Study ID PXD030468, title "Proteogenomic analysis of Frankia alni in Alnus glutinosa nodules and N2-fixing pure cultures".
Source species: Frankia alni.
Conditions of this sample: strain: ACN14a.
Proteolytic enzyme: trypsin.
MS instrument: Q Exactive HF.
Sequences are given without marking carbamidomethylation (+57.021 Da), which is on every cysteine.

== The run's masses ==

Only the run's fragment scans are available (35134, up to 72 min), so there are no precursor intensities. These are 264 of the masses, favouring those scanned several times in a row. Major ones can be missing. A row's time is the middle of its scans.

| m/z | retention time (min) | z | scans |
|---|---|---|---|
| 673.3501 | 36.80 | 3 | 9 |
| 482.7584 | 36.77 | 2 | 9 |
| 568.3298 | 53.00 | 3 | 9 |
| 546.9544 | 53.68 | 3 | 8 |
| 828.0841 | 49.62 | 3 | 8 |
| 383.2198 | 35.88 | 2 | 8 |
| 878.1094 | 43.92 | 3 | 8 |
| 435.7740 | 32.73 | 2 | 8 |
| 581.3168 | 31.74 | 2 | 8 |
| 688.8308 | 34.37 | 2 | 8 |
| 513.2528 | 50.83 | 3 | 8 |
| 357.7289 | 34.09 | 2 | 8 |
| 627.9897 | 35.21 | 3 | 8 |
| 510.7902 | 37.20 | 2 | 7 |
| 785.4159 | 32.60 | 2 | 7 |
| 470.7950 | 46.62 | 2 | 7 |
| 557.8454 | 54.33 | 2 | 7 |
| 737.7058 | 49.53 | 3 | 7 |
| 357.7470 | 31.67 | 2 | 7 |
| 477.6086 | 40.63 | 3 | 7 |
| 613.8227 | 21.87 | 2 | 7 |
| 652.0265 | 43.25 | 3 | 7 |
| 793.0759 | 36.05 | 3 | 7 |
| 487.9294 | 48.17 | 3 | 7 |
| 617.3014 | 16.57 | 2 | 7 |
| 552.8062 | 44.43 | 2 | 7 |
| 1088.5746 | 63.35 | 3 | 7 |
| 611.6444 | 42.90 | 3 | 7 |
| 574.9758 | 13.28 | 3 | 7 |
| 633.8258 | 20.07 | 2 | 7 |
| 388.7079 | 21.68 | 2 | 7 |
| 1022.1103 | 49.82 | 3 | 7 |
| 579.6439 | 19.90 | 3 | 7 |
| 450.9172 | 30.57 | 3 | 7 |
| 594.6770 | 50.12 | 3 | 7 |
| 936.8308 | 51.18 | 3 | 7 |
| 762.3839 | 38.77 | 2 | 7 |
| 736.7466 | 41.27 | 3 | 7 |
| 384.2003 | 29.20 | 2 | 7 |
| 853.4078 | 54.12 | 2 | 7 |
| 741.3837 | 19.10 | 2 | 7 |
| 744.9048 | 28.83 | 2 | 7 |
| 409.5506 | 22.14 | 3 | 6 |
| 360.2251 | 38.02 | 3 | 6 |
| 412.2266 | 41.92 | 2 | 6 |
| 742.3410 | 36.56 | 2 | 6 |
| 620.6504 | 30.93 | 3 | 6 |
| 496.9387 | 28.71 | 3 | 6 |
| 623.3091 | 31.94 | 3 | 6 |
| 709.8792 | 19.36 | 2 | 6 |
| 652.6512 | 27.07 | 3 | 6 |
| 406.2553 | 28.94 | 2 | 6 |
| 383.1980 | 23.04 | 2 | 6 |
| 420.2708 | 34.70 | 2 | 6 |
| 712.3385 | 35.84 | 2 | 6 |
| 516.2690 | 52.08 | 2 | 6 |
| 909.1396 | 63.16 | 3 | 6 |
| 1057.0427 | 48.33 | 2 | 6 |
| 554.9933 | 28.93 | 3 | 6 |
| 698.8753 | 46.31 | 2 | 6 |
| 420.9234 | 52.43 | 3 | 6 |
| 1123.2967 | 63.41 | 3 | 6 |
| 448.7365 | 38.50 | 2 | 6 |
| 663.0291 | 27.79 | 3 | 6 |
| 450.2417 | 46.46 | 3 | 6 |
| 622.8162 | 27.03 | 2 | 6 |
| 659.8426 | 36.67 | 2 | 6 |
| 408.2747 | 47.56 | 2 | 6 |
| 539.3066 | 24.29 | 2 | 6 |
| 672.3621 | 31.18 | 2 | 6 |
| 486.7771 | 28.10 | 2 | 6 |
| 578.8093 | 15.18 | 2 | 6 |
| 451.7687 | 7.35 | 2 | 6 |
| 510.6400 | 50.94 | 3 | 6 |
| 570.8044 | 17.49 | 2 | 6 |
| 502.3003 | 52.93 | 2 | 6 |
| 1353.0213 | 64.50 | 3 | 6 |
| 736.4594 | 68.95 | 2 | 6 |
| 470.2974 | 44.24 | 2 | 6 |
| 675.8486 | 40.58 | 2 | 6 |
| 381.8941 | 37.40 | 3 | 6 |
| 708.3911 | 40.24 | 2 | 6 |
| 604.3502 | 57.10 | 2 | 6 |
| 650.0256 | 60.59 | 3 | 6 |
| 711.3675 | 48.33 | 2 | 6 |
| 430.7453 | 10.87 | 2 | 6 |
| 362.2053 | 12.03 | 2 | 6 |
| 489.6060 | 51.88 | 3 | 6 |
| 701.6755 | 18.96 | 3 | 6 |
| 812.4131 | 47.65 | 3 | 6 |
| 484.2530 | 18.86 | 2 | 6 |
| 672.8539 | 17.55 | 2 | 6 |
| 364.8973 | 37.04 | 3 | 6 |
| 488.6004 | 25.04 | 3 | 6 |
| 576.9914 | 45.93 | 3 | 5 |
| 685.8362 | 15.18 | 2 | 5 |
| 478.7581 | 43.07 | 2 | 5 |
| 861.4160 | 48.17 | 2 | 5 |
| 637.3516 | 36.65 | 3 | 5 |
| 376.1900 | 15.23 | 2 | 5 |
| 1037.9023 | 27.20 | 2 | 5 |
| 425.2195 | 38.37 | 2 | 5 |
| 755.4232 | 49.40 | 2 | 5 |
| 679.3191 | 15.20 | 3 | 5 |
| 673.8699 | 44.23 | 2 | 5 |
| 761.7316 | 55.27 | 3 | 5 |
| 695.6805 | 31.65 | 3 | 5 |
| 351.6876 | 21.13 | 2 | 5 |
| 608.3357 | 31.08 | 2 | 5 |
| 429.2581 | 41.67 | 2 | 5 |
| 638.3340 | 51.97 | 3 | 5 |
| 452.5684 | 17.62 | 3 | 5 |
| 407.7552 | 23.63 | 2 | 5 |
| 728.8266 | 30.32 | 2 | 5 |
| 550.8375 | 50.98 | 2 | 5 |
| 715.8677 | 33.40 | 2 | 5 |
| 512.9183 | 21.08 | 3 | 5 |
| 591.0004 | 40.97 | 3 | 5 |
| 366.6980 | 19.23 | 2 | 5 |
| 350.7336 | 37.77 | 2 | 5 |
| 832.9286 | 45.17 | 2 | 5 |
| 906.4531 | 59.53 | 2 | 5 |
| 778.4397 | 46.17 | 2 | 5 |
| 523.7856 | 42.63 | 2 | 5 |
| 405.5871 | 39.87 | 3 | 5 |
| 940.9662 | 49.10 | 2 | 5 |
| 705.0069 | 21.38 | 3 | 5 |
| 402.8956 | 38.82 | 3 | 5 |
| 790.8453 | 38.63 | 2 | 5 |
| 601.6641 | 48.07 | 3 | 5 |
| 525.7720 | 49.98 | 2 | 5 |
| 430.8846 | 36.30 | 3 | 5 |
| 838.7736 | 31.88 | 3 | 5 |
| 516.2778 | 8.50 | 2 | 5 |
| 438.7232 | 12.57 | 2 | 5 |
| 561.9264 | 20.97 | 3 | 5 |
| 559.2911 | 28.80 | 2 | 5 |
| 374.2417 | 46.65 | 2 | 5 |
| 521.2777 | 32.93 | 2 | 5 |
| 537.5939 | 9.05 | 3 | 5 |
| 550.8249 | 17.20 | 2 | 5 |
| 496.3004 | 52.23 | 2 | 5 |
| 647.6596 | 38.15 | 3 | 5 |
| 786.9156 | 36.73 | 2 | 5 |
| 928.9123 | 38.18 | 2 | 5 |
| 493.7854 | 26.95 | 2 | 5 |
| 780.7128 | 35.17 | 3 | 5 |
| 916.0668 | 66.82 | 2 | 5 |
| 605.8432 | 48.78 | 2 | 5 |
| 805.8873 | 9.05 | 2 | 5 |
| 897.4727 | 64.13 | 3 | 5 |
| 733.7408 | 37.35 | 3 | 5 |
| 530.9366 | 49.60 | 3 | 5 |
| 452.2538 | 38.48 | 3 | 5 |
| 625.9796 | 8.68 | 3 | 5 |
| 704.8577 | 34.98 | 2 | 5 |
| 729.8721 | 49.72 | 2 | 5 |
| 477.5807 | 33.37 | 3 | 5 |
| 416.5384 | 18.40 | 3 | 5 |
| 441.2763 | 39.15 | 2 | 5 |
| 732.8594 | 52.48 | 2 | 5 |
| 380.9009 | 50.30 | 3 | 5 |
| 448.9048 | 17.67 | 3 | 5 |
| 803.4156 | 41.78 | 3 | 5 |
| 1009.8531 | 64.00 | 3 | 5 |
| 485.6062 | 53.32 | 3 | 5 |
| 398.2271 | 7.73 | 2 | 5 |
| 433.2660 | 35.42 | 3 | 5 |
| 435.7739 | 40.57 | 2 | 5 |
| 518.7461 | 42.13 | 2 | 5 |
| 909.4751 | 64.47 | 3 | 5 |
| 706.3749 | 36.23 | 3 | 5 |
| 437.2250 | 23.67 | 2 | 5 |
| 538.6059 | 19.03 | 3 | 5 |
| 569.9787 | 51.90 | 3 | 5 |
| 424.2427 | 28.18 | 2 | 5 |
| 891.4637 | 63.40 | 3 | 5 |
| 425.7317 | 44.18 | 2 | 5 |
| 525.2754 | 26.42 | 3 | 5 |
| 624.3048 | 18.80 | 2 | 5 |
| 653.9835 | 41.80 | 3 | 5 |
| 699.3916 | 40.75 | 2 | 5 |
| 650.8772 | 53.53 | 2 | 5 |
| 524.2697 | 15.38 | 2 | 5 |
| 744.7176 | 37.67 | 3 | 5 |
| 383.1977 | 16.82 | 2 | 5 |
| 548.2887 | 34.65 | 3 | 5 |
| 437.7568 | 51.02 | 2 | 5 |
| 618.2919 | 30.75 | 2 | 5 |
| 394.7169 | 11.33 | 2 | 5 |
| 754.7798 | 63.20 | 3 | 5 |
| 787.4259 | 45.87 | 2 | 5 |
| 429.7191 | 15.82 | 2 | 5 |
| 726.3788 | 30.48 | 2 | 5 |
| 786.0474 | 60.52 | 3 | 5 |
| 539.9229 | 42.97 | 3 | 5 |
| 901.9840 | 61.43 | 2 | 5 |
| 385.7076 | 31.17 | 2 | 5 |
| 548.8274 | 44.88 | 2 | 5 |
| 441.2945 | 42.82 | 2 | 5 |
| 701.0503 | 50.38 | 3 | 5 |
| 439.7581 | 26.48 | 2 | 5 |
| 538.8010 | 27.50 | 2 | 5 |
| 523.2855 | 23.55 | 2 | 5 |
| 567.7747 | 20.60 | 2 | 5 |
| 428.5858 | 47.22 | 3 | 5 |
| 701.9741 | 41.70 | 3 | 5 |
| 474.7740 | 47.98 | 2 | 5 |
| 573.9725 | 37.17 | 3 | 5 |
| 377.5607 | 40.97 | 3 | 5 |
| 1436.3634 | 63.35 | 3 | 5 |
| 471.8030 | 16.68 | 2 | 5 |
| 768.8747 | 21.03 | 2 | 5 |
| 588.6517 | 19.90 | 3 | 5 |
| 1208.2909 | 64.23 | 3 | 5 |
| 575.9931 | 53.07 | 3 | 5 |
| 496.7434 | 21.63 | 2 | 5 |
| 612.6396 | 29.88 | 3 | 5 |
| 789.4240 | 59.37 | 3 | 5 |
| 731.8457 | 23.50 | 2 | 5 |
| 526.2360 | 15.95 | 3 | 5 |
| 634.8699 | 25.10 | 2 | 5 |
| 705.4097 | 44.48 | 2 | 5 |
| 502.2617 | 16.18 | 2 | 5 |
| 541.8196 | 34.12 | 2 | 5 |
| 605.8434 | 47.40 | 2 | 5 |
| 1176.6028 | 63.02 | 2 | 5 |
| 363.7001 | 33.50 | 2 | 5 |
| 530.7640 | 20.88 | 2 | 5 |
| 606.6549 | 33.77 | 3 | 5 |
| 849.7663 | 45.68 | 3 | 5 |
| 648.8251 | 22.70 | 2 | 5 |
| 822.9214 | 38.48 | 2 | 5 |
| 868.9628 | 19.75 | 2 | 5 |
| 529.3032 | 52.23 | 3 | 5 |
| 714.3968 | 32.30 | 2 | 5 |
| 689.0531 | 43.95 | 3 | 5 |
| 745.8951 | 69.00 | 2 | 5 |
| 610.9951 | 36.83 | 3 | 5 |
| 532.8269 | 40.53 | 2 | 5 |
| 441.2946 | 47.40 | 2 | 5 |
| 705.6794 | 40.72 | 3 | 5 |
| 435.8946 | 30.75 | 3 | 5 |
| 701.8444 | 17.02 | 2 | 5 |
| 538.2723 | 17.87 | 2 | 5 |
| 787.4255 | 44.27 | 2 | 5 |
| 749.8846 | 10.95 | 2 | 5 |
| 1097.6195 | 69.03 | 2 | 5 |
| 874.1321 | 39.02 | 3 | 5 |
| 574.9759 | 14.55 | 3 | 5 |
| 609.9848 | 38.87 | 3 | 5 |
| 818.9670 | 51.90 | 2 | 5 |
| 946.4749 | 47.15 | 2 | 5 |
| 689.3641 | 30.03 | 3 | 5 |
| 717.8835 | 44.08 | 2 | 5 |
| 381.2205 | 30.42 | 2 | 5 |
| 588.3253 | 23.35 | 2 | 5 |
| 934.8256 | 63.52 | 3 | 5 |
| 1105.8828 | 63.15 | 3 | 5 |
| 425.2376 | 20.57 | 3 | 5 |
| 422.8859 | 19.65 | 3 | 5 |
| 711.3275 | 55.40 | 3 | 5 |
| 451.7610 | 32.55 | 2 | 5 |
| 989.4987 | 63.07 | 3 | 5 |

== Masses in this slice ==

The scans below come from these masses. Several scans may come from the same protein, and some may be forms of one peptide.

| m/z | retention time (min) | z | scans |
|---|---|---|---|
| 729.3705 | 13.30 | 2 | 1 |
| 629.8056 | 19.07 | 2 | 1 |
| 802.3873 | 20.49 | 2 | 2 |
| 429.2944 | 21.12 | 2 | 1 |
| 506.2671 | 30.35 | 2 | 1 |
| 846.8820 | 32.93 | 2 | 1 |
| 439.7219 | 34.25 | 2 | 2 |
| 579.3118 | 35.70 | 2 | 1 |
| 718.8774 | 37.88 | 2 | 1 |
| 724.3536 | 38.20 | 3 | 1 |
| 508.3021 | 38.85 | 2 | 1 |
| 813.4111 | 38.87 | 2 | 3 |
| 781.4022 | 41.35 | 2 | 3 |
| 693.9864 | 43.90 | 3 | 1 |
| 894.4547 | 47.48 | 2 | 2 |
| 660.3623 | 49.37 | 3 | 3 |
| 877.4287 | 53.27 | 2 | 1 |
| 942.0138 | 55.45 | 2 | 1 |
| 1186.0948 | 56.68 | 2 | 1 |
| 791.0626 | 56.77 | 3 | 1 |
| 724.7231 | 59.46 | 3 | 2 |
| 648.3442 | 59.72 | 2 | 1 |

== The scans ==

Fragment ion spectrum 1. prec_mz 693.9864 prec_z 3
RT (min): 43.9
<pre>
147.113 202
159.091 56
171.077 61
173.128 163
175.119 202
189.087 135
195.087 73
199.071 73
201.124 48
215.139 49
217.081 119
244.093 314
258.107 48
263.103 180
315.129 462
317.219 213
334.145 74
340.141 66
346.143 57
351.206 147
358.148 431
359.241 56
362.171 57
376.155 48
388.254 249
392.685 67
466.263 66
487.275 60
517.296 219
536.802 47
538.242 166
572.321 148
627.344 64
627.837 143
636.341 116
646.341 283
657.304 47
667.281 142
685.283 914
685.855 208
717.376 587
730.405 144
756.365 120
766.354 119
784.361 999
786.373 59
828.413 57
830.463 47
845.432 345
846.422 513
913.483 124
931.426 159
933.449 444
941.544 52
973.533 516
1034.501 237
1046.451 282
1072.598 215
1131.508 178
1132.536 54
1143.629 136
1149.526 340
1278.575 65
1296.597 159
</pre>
Fragment annotation:
- 147.113: y1
- 171.077: int(TS-H2O)
- 189.087: int(TS)
- 195.087: b2
- 199.071: int(DT-H2O)
- 217.081: int(DT)
- 258.107: int(EAG)
- 263.103: int(FD)
- 317.219: y3
- 334.145: b6-H2O^2
- 340.141: b3-H2O
- 358.148: b3
- 362.171: int(YPT)
- 388.254: y4
- 392.685: b7^2
- 517.296: y5
- 538.242: b5-H2O
- 646.341: y6
- 667.281: b6-H2O
- 685.283: b6
- 717.376: y7
- 756.365: a7
- 766.354: b7-H2O
- 784.361: b7
- 828.413: y8-H2O
- 846.422: y8
- 931.426: b8
- 933.449: y9
- 1034.501: y10
- 1046.451: b9
- 1131.508: y11-H2O
- 1149.526: y11
- 1278.575: y12-H2O
- 1296.597: y12
Candidate sequences: {"HGYPTEVFDTSEAEEAGLK": 0.99}
Source protein: Peptide chain release factor 2 (prfB, Q0RR11)

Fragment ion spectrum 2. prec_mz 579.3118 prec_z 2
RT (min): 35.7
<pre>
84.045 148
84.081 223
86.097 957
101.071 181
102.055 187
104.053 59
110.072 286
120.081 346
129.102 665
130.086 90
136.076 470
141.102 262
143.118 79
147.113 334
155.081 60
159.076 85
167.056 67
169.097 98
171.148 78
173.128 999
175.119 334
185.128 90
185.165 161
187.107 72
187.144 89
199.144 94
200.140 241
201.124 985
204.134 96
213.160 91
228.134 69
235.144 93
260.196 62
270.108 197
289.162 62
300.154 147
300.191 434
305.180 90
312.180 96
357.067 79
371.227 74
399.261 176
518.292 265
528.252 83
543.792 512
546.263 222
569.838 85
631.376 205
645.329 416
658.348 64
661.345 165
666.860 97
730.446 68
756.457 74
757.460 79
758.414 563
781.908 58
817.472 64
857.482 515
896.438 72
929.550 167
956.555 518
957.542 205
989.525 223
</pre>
Fragment annotation:
- 84.081: K-NH3 immonium
- 86.097: L/I immonium
- 129.102: y1-H2O
- 130.086: y1-NH3
- 141.102: a2
- 147.113: y1
- 169.097: b2
- 187.107: y2-NH3
- 204.134: y2
- 228.134: int(LGG)
- 270.108: int(PGD)
- 300.191: int(SVL)
- 305.180: y3
- 518.292: y6
- 543.792: y12^2
- 631.376: y7
- 730.446: y8
- 817.472: y9
- 989.525: y11
Candidate sequences: {"APGDSVLGGVTGK": 0.99}
Source protein: Acyl-CoA dehydrogenase (FRAAL3416, Q0RK98)

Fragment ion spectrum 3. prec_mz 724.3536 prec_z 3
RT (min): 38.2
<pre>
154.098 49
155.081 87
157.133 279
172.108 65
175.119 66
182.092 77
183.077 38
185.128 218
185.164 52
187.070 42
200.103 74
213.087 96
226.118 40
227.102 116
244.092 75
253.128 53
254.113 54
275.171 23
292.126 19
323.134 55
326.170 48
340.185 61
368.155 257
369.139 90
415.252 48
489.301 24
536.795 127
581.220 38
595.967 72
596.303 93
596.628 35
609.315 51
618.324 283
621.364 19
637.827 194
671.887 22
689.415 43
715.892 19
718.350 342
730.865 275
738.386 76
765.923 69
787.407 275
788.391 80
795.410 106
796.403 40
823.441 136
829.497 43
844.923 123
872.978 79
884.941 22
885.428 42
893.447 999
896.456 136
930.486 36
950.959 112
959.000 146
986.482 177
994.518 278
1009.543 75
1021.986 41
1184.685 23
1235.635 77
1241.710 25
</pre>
Fragment annotation:
- 172.108: a2
- 175.119: y1
- 182.092: b2-H2O
- 183.077: b2-NH3
- 187.070: int(AD)
- 200.103: b2
- 213.087: int(DP)
- 244.092: int(DQ)
- 253.128: b3-H2O
- 254.113: b3-NH3
- 326.170: int(PDL)
- 368.155: b4-H2O
- 369.139: b4-NH3
- 415.252: y7^2
- 536.795: y9^2
- 581.220: b6-NH3
- 637.827: y11^2
- 718.350: precursor-H2O^3
- 730.865: y12^2
- 787.407: y13^2
- 829.497: y7
- 844.923: y14^2
- 884.941: y15-NH3^2
- 893.447: y15^2
- 950.959: y16^2
- 986.482: y17^2
Candidate sequences: {"QAADPDLWSDQDRAQVVTR": 0.99}
Source protein: Peptide chain release factor 2 (prfB, Q0RR11)
Apparently also in the isolation window: IVPELTGPNSPAPR [z=2] - y7 738.386, y8 795.410, y9 896.456, y10 1009.543, y12 1235.635

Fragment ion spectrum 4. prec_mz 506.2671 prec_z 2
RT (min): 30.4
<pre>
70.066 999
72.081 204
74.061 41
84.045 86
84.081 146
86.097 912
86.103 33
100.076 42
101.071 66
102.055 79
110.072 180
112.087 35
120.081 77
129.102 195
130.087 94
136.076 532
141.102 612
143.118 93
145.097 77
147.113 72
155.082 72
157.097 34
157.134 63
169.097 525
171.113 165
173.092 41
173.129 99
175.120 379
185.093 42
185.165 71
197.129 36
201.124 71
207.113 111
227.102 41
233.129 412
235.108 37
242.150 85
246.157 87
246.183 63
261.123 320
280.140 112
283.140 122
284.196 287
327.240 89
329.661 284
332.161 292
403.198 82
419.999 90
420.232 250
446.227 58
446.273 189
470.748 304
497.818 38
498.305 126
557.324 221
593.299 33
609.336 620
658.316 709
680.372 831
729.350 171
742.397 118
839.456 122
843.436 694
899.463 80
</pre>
Fragment annotation:
- 70.066: P immonium
- 74.061: T immonium
- 86.097: L/I immonium
- 112.087: R-NH3 immonium
- 136.076: Y immonium
- 141.102: a2
- 169.097: b2
- 175.120: y1
- 207.113: int(YA-CO)
- 233.129: int(PY-CO)
- 235.108: int(YA)
- 261.123: int(PY)
- 332.161: b3
- 403.198: b4
- 446.273: y4
- 470.748: y8^2
- 609.336: y5
- 680.372: y6
- 843.436: y7
Candidate sequences: {"APYAYGTLR": 0.99}
Source protein: Peptide chain release factor 2 (prfB, Q0RR11)

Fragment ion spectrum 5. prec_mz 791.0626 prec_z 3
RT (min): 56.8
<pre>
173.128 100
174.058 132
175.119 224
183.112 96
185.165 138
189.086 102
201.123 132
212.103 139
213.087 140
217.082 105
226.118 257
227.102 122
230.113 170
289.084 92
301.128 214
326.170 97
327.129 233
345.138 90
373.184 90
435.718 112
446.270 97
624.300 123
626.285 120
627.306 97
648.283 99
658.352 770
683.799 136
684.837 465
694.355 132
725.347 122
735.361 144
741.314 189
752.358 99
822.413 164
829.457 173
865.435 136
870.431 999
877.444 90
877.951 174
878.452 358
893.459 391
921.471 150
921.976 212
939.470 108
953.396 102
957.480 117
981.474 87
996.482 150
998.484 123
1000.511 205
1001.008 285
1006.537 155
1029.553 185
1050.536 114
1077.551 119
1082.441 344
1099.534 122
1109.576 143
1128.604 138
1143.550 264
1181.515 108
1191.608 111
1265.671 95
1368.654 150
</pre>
Fragment annotation:
- 173.128: a2
- 175.119: y1
- 183.112: b2-H2O
- 201.123: b2
- 326.170: int(PEV)
- 435.718: y8^2
- 446.270: y4
- 658.352: y6
- 870.431: y8
- 921.471: b10-H2O
- 939.470: b10
- 981.474: y9-NH3
- 998.484: y9
- 1099.534: y10
- 1109.576: b12
Candidate sequences: {"LSLPEVGGDAVAYTQPDPDSIAR": 0.90}
Source protein: Glycosyl transferase (FRAAL1253, Q0RRA6)
Apparently also in the isolation window: YHPEVDPDEVNALAQLM[+15.9949]TWK [z=3] - b2 301.128, y5 694.355, b6 741.314, y6 822.413, b8 953.396, y8 1006.537, b9 1082.441, y10 1191.608

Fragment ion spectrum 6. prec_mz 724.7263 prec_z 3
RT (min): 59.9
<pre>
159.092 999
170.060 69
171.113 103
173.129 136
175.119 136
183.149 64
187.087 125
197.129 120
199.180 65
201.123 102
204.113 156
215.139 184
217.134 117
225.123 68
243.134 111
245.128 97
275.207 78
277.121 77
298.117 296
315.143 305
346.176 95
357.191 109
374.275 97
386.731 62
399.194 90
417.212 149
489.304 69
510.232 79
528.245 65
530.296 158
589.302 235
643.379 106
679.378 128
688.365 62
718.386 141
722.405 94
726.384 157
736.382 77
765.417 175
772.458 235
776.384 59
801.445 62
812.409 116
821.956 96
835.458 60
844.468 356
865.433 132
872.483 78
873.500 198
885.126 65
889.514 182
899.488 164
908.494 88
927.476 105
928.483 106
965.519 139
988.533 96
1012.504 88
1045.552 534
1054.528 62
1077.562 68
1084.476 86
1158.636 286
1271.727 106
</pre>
Fragment annotation:
- 175.119: y1
- 225.123: b2-NH3
- 718.386: precursor-H2O^3
- 765.417: y14^2
- 821.956: y15^2
- 844.468: y7
- 872.483: y16^2
- 899.488: b9
- 965.519: y18^2
Candidate sequences: {"QLDATLSGIESVLDVEGLRR picked at isotope +1": 0.50, "Q[+0.9840]LDATLSGIESVLDVEGLRR": 0.40}
Deamidation and a 13C precursor both add about 1 Da.
Source protein: Peptide chain release factor 2 (prfB, Q0RR11)

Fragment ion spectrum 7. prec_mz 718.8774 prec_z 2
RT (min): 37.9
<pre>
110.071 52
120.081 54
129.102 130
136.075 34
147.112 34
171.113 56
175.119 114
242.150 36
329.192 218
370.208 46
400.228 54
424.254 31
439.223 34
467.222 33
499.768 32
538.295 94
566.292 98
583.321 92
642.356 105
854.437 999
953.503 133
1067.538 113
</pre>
Fragment annotation:
- 171.113: b2
- 175.119: y1
- 242.150: b3
- 329.192: y3
- 370.208: b4
- 400.228: y4
- 467.222: b5-NH3
- 566.292: b6-NH3
- 583.321: b6
- 642.356: y6
- 854.437: y8
- 953.503: y9
- 1067.538: y10
Candidate sequences: {"LGAQNVPDELAPGR": 0.99}
Source protein: Methionyl-tRNA formyltransferase (fmt, Q0RF89)

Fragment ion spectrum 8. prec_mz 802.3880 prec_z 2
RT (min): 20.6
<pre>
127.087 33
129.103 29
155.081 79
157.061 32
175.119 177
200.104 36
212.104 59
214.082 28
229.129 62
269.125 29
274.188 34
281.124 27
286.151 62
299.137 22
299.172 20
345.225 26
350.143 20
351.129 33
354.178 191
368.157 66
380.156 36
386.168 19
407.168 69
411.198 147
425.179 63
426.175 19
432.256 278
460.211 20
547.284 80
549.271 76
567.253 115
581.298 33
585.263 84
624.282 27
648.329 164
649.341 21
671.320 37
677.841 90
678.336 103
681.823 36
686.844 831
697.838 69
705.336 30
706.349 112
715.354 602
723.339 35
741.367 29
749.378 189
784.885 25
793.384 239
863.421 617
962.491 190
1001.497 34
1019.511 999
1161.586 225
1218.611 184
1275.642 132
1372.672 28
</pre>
Fragment annotation: no assignments
Candidate sequences: not identified

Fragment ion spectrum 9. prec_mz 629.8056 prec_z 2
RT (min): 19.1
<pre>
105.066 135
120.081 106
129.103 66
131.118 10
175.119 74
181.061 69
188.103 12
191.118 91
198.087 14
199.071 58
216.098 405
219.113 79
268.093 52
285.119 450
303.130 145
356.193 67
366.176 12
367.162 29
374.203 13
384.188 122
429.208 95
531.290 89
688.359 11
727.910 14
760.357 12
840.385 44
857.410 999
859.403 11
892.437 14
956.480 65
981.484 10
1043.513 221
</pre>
Fragment annotation:
- 175.119: y1
- 188.103: a2
- 198.087: b2-H2O
- 199.071: b2-NH3
- 216.098: b2
- 285.119: b3-H2O
- 303.130: b3
- 384.188: b4-H2O
- 429.208: y7^2
- 531.290: y4
- 760.357: y6
- 840.385: y7-NH3
- 857.410: y7
- 956.480: y8
- 1043.513: y9
Candidate sequences: {"SQSVPNDNIER": 0.99}
Source protein: Probable transcriptional regulatory protein FRAAL2138 (FRAAL2138, Q0RNU9)

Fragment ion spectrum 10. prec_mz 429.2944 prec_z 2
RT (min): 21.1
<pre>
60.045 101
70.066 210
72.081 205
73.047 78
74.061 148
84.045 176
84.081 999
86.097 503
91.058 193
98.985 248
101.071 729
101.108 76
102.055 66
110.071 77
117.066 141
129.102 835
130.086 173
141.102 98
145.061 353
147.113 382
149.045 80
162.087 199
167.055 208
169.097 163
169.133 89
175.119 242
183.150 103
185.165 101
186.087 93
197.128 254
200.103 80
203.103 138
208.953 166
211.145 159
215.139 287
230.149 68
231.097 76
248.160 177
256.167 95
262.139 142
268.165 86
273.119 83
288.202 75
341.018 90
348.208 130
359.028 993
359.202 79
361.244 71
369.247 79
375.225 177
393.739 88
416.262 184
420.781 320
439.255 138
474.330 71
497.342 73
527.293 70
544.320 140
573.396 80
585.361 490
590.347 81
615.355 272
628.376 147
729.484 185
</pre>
Fragment annotation:
- 72.081: V immonium
- 74.061: T immonium
- 84.081: K-NH3 immonium
- 86.097: L/I immonium
- 101.108: a1
- 129.102: y1-H2O
- 130.086: y1-NH3
- 147.113: y1
- 169.097: b2-NH3
- 230.149: y2-H2O
- 248.160: y2
- 256.167: int(GVV)
- 268.165: b3-NH3
- 361.244: y3
- 369.247: int(GVVL)
- 420.781: precursor-NH3^2
- 474.330: y4
- 497.342: b5
- 573.396: y5
- 729.484: y7
Candidate sequences: {"KGVVLLTK": 0.99}
Source protein: Probable transcriptional regulatory protein FRAAL2138 (FRAAL2138, Q0RNU9)

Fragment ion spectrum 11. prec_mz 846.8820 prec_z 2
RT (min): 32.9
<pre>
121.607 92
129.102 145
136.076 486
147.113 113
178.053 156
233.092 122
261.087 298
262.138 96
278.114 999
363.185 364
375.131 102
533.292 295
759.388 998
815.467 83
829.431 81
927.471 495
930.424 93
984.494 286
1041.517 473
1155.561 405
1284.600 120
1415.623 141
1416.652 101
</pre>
Fragment annotation: no assignments
Candidate sequences: no peptide assigned

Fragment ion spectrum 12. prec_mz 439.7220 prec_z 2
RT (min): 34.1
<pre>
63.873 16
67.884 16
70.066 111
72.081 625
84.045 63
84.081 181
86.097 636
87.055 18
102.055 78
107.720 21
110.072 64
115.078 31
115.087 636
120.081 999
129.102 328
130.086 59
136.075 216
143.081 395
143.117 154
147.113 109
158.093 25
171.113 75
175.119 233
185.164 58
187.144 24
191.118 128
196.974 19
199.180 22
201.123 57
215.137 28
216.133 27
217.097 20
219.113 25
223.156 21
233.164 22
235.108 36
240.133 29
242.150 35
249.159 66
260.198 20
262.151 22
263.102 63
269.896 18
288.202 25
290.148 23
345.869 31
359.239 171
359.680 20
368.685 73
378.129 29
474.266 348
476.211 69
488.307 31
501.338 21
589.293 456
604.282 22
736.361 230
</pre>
Fragment annotation:
- 86.097: L/I immonium
- 115.087: a2
- 120.081: F immonium
- 143.081: b2
- 158.093: y1-NH3
- 175.119: y1
- 191.118: int(AF-CO)
- 219.113: int(AF)
- 235.108: int(FD-CO)
- 263.102: int(FD)
- 288.202: y2
- 290.148: b3
- 359.239: y3
- 359.680: y6-H2O^2
- 368.685: y6^2
- 378.129: int(FDD)
- 474.266: y4
- 589.293: y5
- 736.361: y6
Candidate sequences: {"AAFDDALR": 0.99}
Source protein: Acyl-CoA dehydrogenase (FRAAL3416, Q0RK98)

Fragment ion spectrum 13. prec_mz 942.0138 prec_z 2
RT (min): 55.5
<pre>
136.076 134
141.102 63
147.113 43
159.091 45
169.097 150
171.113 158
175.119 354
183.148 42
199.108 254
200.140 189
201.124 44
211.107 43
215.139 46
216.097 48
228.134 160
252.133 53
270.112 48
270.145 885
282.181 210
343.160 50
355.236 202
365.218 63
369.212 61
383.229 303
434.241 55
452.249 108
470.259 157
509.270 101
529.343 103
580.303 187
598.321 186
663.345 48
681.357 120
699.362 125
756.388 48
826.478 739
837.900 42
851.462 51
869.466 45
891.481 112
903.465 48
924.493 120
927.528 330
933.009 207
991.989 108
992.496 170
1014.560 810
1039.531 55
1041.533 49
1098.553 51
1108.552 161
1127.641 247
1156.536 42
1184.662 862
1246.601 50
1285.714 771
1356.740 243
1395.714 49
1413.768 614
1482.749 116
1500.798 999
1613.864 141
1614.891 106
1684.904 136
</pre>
Fragment annotation:
- 141.102: int(PA-CO)
- 169.097: int(PA)
- 171.113: a2
- 175.119: y1
- 199.108: b2
- 201.124: int(LS)
- 216.097: int(SGA)
- 252.133: b3-H2O
- 270.145: b3
- 282.181: int(PAL)
- 355.236: a4
- 365.218: b4-H2O
- 369.212: int(PALS)
- 383.229: b4
- 452.249: b5-H2O
- 470.259: b5
- 509.270: b6-H2O
- 529.343: y4
- 580.303: b7-H2O
- 598.321: b7
- 681.357: b8-H2O
- 699.362: b8
- 756.388: b9
- 826.478: y7
- 851.462: b10-H2O
- 869.466: b10
- 891.481: y18^2
- 927.528: y8
- 933.009: precursor-H2O^2
- 1014.560: y9
- 1039.531: b12-H2O
- 1127.641: y10
- 1184.662: y11
- 1285.714: y12
- 1356.740: y13
- 1413.768: y14
- 1482.749: b16
- 1500.798: y15
- 1613.864: y16
- 1684.904: y17
Candidate sequences: {"TPALSGATGLSTPAEQLLR": 0.99}
Source protein: Phytoene synthase (FRAAL1428, Q0RQT7)

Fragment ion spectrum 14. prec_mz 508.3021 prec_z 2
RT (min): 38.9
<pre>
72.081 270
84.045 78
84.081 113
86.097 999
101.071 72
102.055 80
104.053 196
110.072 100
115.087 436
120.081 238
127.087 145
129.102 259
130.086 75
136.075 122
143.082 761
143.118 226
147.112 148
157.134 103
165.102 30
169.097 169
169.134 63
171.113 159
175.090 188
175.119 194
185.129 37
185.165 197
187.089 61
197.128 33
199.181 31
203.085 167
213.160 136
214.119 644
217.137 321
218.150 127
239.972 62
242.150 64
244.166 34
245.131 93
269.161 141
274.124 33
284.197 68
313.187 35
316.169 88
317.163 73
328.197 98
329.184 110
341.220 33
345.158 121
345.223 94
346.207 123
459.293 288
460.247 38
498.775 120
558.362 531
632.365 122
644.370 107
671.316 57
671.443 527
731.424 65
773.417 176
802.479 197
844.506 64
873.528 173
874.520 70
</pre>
Fragment annotation:
- 72.081: V immonium
- 84.045: Q-NH3 immonium
- 84.081: K-NH3 immonium
- 86.097: L/I immonium
- 101.071: Q immonium
- 104.053: M immonium
- 115.087: a2
- 129.102: y1-H2O
- 130.086: y1-NH3
- 143.082: b2
- 147.112: y1
- 175.090: int(AM-CO)
- 185.165: int(IV-CO)
- 203.085: int(AM)
- 213.160: int(IV)
- 214.119: b3
- 217.137: int(MI-CO)
- 218.150: y2
- 242.150: int(LQ)
- 245.131: int(MI)
- 274.124: int(AAM)
- 313.187: int(LQA)
- 316.169: int(AMI)
- 317.163: a4
- 328.197: y3-H2O
- 329.184: y3-NH3
- 341.220: int(VLQ)
- 345.158: b4
- 346.207: y3
- 459.293: y4
- 558.362: y5
- 671.443: y6
- 802.479: y7
- 873.528: y8
Candidate sequences: {"AAAMIVLQAK": 0.99}
Source protein: Peptide chain release factor 2 (prfB, Q0RR11)

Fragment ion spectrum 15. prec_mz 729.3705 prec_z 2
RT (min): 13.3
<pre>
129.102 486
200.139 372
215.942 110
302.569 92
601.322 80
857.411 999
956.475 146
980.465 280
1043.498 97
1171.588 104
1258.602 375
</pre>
Compared with scan 9, the neutral mass is about 199.13 Da heavier. Recurring here: that scan's y7, y8 and y9.
Fragment annotation:
- 200.139: b2
- 601.322: b6
- 857.411: y7
- 956.475: y8
- 1043.498: y9
- 1171.588: y10
- 1258.602: y11
Candidate sequences: {"AKSQSVPNDNIER": 0.90}
Source protein: Probable transcriptional regulatory protein FRAAL2138 (FRAAL2138, Q0RNU9)

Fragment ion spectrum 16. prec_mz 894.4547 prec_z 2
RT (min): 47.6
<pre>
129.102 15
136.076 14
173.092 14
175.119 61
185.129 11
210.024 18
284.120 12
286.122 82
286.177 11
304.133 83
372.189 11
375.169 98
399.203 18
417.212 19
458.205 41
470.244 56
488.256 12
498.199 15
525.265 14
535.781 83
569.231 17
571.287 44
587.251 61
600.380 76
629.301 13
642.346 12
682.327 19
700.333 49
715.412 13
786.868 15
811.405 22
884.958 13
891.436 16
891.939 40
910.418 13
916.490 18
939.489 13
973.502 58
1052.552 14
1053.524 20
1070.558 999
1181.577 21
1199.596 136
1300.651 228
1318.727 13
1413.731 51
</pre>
Fragment annotation:
- 173.092: b2
- 175.119: y1
- 185.129: int(AL)
- 286.122: b3-H2O
- 286.177: int(ALT)
- 304.133: b3
- 375.169: b4
- 470.244: b5-H2O
- 488.256: b5
- 535.781: y11^2
- 571.287: b6-H2O
- 600.380: y5
- 700.333: b7-H2O
- 715.412: y6
- 916.490: y9
- 973.502: y10
- 1052.552: y11-H2O
- 1053.524: y11-NH3
- 1070.558: y11
- 1181.577: y12-H2O
- 1199.596: y12
- 1300.651: y13
- 1413.731: y14
Candidate sequences: {"ATMALTEPGGGSDLQALR": 0.99}
Source protein: Acyl-CoA dehydrogenase (FRAAL3416, Q0RK98)

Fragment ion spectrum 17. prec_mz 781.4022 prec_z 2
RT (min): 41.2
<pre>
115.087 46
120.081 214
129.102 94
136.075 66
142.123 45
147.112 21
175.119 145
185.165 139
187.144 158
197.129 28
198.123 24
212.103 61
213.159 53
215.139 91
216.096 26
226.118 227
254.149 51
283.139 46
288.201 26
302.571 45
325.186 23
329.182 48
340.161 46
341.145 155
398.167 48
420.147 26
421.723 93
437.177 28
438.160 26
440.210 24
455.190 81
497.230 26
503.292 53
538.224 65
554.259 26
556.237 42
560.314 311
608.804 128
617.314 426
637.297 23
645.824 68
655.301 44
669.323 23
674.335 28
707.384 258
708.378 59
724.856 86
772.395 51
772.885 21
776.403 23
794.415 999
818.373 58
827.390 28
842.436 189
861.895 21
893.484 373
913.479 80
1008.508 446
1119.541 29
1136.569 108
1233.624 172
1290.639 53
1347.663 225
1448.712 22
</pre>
Fragment annotation:
- 120.081: F immonium
- 175.119: y1
- 187.144: a2
- 197.129: b2-H2O
- 198.123: int(PQ-CO)
- 212.103: int(GGP)
- 215.139: b2
- 216.096: int(SQ)
- 226.118: int(PQ)
- 254.149: b3-H2O
- 283.139: int(GPQ)
- 288.201: y2
- 329.182: b4
- 340.161: int(GGPQ)
- 341.145: int(PQD)
- 398.167: int(GPQD)
- 440.210: int(PQDV)
- 503.292: y4
- 560.314: y5
- 608.804: y11-NH3^2
- 617.314: y11^2
- 645.824: y12^2
- 669.323: b7
- 674.335: y13^2
- 707.384: y6
- 724.856: y14^2
- 772.395: precursor-H2O^2
- 772.885: precursor-NH3^2
- 776.403: y7-H2O
- 794.415: y7
- 893.484: y8
- 1008.508: y9
- 1119.541: y10-NH3
- 1136.569: y10
- 1233.624: y11
- 1290.639: y12
- 1347.663: y13
- 1448.712: y14
Candidate sequences: {"ITGGPQDVSFGSQIR": 0.99}
Source protein: Peptide chain release factor 2 (prfB, Q0RR11)

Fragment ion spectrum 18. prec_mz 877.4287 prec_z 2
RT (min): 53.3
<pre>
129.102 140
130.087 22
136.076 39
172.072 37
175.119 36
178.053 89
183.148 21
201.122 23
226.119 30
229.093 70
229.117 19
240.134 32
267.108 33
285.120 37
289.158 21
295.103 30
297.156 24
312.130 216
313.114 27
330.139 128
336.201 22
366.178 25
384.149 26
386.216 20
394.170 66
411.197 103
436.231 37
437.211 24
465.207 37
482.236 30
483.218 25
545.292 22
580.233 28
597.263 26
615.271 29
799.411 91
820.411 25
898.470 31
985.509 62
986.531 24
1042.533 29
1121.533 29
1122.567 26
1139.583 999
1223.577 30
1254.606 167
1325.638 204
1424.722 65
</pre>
Fragment annotation:
- 136.076: Y immonium
- 172.072: b2
- 175.119: y1
- 201.122: int(TV)
- 229.093: b3
- 289.158: y2
- 312.130: b4-H2O
- 313.114: b4-NH3
- 330.139: b4
- 411.197: b5-H2O
- 436.231: y3
- 482.236: b6-H2O
- 483.218: b6-NH3
- 597.263: b7-H2O
- 615.271: b7
- 799.411: y6
- 820.411: y16^2
- 898.470: y7
- 985.509: y8
- 1042.533: y9
- 1122.567: y10-NH3
- 1139.583: y10
- 1254.606: y11
- 1325.638: y12
- 1424.722: y13
Candidate sequences: {"NGGTVADPGSVSYLFNR": 0.99}
Source protein: Probable transcriptional regulatory protein FRAAL2138 (FRAAL2138, Q0RNU9)

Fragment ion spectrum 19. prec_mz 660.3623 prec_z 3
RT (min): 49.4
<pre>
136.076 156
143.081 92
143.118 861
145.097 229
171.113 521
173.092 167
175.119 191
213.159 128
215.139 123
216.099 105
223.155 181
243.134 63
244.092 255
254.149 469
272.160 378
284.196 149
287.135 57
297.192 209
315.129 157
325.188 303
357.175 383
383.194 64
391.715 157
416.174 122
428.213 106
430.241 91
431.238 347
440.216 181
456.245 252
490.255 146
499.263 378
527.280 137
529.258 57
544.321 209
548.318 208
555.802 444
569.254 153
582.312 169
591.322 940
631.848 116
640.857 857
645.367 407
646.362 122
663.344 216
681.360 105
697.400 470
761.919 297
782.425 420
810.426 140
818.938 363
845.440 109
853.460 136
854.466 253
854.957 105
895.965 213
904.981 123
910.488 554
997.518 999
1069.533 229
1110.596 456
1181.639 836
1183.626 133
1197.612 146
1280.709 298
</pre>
Fragment annotation: no assignments
Candidate sequences: not identified

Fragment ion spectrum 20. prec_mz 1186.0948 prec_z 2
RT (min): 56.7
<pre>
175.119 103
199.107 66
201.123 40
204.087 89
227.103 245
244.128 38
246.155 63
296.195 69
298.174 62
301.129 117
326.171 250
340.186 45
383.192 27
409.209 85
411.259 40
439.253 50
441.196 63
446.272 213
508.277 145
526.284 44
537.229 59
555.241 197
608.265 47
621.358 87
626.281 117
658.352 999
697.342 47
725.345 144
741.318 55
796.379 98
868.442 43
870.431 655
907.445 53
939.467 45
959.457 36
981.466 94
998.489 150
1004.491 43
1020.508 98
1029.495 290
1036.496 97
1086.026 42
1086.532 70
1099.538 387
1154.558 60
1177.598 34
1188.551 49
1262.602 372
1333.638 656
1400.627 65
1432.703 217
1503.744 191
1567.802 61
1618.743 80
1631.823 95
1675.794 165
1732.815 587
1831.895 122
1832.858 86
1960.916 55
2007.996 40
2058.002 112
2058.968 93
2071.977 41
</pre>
Same neutral mass as scan 5, at another charge and at about the same time. Shared peaks include that scan's b2, y1, y4, y6, y8, y9 and y10.
Fragment annotation:
- 175.119: y1
- 199.107: int(PE-CO)
- 201.123: b2
- 227.103: int(PE)
- 246.155: y2
- 296.195: b3-H2O
- 298.174: int(SLP)
- 326.171: int(PEV)
- 340.186: int(LPE)
- 383.192: int(PEVG)
- 411.259: b4
- 439.253: int(LPEV)
- 446.272: y4
- 555.241: int(PEVGGD)
- 621.358: b6-H2O
- 658.352: y6
- 868.442: b9
- 870.431: y8
- 907.445: y18-H2O^2
- 981.466: y9-NH3
- 998.489: y9
- 1029.495: y20^2
- 1086.026: y21^2
- 1086.532: y21^2 iso1
- 1099.538: y10
- 1262.602: y11
- 1333.638: y12
- 1432.703: y13
- 1503.744: y14
- 1675.794: y16
- 1732.815: y17
- 1831.895: y18
- 1960.916: y19
Candidate sequences: {"LSLPEVGGDAVAYTQPDPDSIAR": 0.99}
Source protein: Glycosyl transferase (FRAAL1253, Q0RRA6)

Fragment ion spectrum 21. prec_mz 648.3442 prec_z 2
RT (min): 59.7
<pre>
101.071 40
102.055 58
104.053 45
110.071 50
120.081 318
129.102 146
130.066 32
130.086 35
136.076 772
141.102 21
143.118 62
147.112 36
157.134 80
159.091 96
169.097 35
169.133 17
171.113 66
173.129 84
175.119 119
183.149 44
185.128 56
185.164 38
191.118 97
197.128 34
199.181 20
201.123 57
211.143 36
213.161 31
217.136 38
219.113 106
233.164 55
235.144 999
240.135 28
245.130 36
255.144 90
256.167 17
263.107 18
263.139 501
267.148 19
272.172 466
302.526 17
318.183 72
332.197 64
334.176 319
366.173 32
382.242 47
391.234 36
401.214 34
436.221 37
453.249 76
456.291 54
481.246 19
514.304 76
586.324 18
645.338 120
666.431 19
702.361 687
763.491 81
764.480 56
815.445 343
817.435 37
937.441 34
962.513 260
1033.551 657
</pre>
Fragment annotation:
- 102.055: E immonium
- 104.053: M immonium
- 120.081: F immonium
- 136.076: Y immonium
- 143.118: int(VA-CO)
- 171.113: int(VA)
- 175.119: y1
- 191.118: int(AF-CO)
- 219.113: int(AF)
- 235.144: a2
- 245.130: b2-H2O
- 255.144: y2-NH3
- 263.139: b2
- 272.172: y2
- 318.183: int(VAF)
- 332.197: int(AFL)
- 334.176: b3
- 401.214: y3
- 453.249: a4
- 481.246: b4
- 514.304: y4
- 645.338: y5
- 702.361: y6
- 815.445: y7
- 962.513: y8
- 1033.551: y9
Candidate sequences: {"YVAFLGMLEPR": 0.99}
Source protein: Glycosyl transferase (FRAAL1253, Q0RRA6)

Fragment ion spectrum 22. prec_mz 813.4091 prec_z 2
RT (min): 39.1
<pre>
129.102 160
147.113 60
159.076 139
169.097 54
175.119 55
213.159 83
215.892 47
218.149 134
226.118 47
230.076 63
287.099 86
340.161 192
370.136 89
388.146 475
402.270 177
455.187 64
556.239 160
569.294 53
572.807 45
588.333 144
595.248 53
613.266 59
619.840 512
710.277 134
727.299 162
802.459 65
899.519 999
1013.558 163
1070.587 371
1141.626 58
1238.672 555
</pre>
Fragment annotation:
- 129.102: y1-H2O
- 147.113: y1
- 159.076: b2
- 169.097: int(PA)
- 218.149: y2
- 226.118: int(PAG)
- 230.076: int(GGD)
- 287.099: int(GGGD)
- 340.161: int(PAGN)
- 370.136: b5-H2O
- 388.146: b5
- 402.270: y4
- 556.239: b7
- 569.294: int(PTLADA)
- 588.333: y6
- 595.248: b8-H2O
- 619.840: y13^2
- 710.277: b9-NH3
- 727.299: b9
- 802.459: y8
- 899.519: y9
- 1013.558: y10
- 1070.587: y11
- 1141.626: y12
- 1238.672: y13
Candidate sequences: {"TGGGDPAGNPTLADAIAK": 0.99}
Source protein: Probable transcriptional regulatory protein FRAAL2138 (FRAAL2138, Q0RNU9)

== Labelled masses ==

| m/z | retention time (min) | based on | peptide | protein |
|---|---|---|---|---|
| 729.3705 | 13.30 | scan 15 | AKSQSVPNDNIER | FRAAL2138 |
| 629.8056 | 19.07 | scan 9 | SQSVPNDNIER | FRAAL2138 |
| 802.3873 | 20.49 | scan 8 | unknown | - |
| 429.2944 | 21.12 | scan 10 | KGVVLLTK | FRAAL2138 |
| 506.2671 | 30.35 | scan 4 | APYAYGTLR | prfB |
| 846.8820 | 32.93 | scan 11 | unknown | - |
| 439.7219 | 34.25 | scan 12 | AAFDDALR | Acyl-CoA dehydrogenase (Q0RK98) |
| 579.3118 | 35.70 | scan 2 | APGDSVLGGVTGK | Acyl-CoA dehydrogenase (Q0RK98) |
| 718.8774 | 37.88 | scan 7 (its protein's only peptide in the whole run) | LGAQNVPDELAPGR | fmt (rests on one peptide) |
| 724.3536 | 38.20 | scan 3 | QAADPDLWSDQDRAQVVTR | prfB |
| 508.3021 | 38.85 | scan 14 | AAAMIVLQAK | prfB |
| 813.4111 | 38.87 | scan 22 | TGGGDPAGNPTLADAIAK | FRAAL2138 |
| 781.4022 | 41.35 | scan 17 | ITGGPQDVSFGSQIR | prfB |
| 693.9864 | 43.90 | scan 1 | HGYPTEVFDTSEAEEAGLK | prfB |
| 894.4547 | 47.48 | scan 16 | ATMALTEPGGGSDLQALR | Acyl-CoA dehydrogenase (Q0RK98) |
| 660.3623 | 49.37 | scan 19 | unknown | - |
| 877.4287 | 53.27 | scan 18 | NGGTVADPGSVSYLFNR | FRAAL2138 |
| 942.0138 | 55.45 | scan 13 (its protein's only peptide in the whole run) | TPALSGATGLSTPAEQLLR | Phytoene synthase (Q0RQT7) (rests on one peptide) |
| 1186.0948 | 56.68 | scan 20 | LSLPEVGGDAVAYTQPDPDSIAR | Glycosyl transferase (Q0RRA6) |
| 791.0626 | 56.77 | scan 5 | LSLPEVGGDAVAYTQPDPDSIAR | Glycosyl transferase (Q0RRA6) |
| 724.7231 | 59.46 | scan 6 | QLDATLSGIESVLDVEGLRR picked at isotope +1 (uncertain) | prfB |
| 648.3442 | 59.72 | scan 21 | YVAFLGMLEPR | Glycosyl transferase (Q0RRA6) |

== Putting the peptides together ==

- Scans 1, 3, 4, 6, 14 and 17: 6 peptides of Peptide chain release factor 2 (prfB, Q0RR11). These scans cover residues 14-33, 41-59, 156-174, 182-190, 282-291 and 307-321 of its 369 residues.
- Scans 2, 12 and 16: 3 peptides of Acyl-CoA dehydrogenase (FRAAL3416, Q0RK98). These scans cover residues 123-140, 222-234 and 260-267 of its 389 residues.
- Scans 5, 20 and 21: 2 peptides of Glycosyl transferase (FRAAL1253, Q0RRA6). These scans cover residues 196-206 and 304-326 of its 372 residues.
- Scans 9, 10, 15, 18 and 22: 5 peptides of Probable transcriptional regulatory protein FRAAL2138 (FRAAL2138, Q0RNU9). These scans cover residues 38-68 and 121-145 of its 251 residues.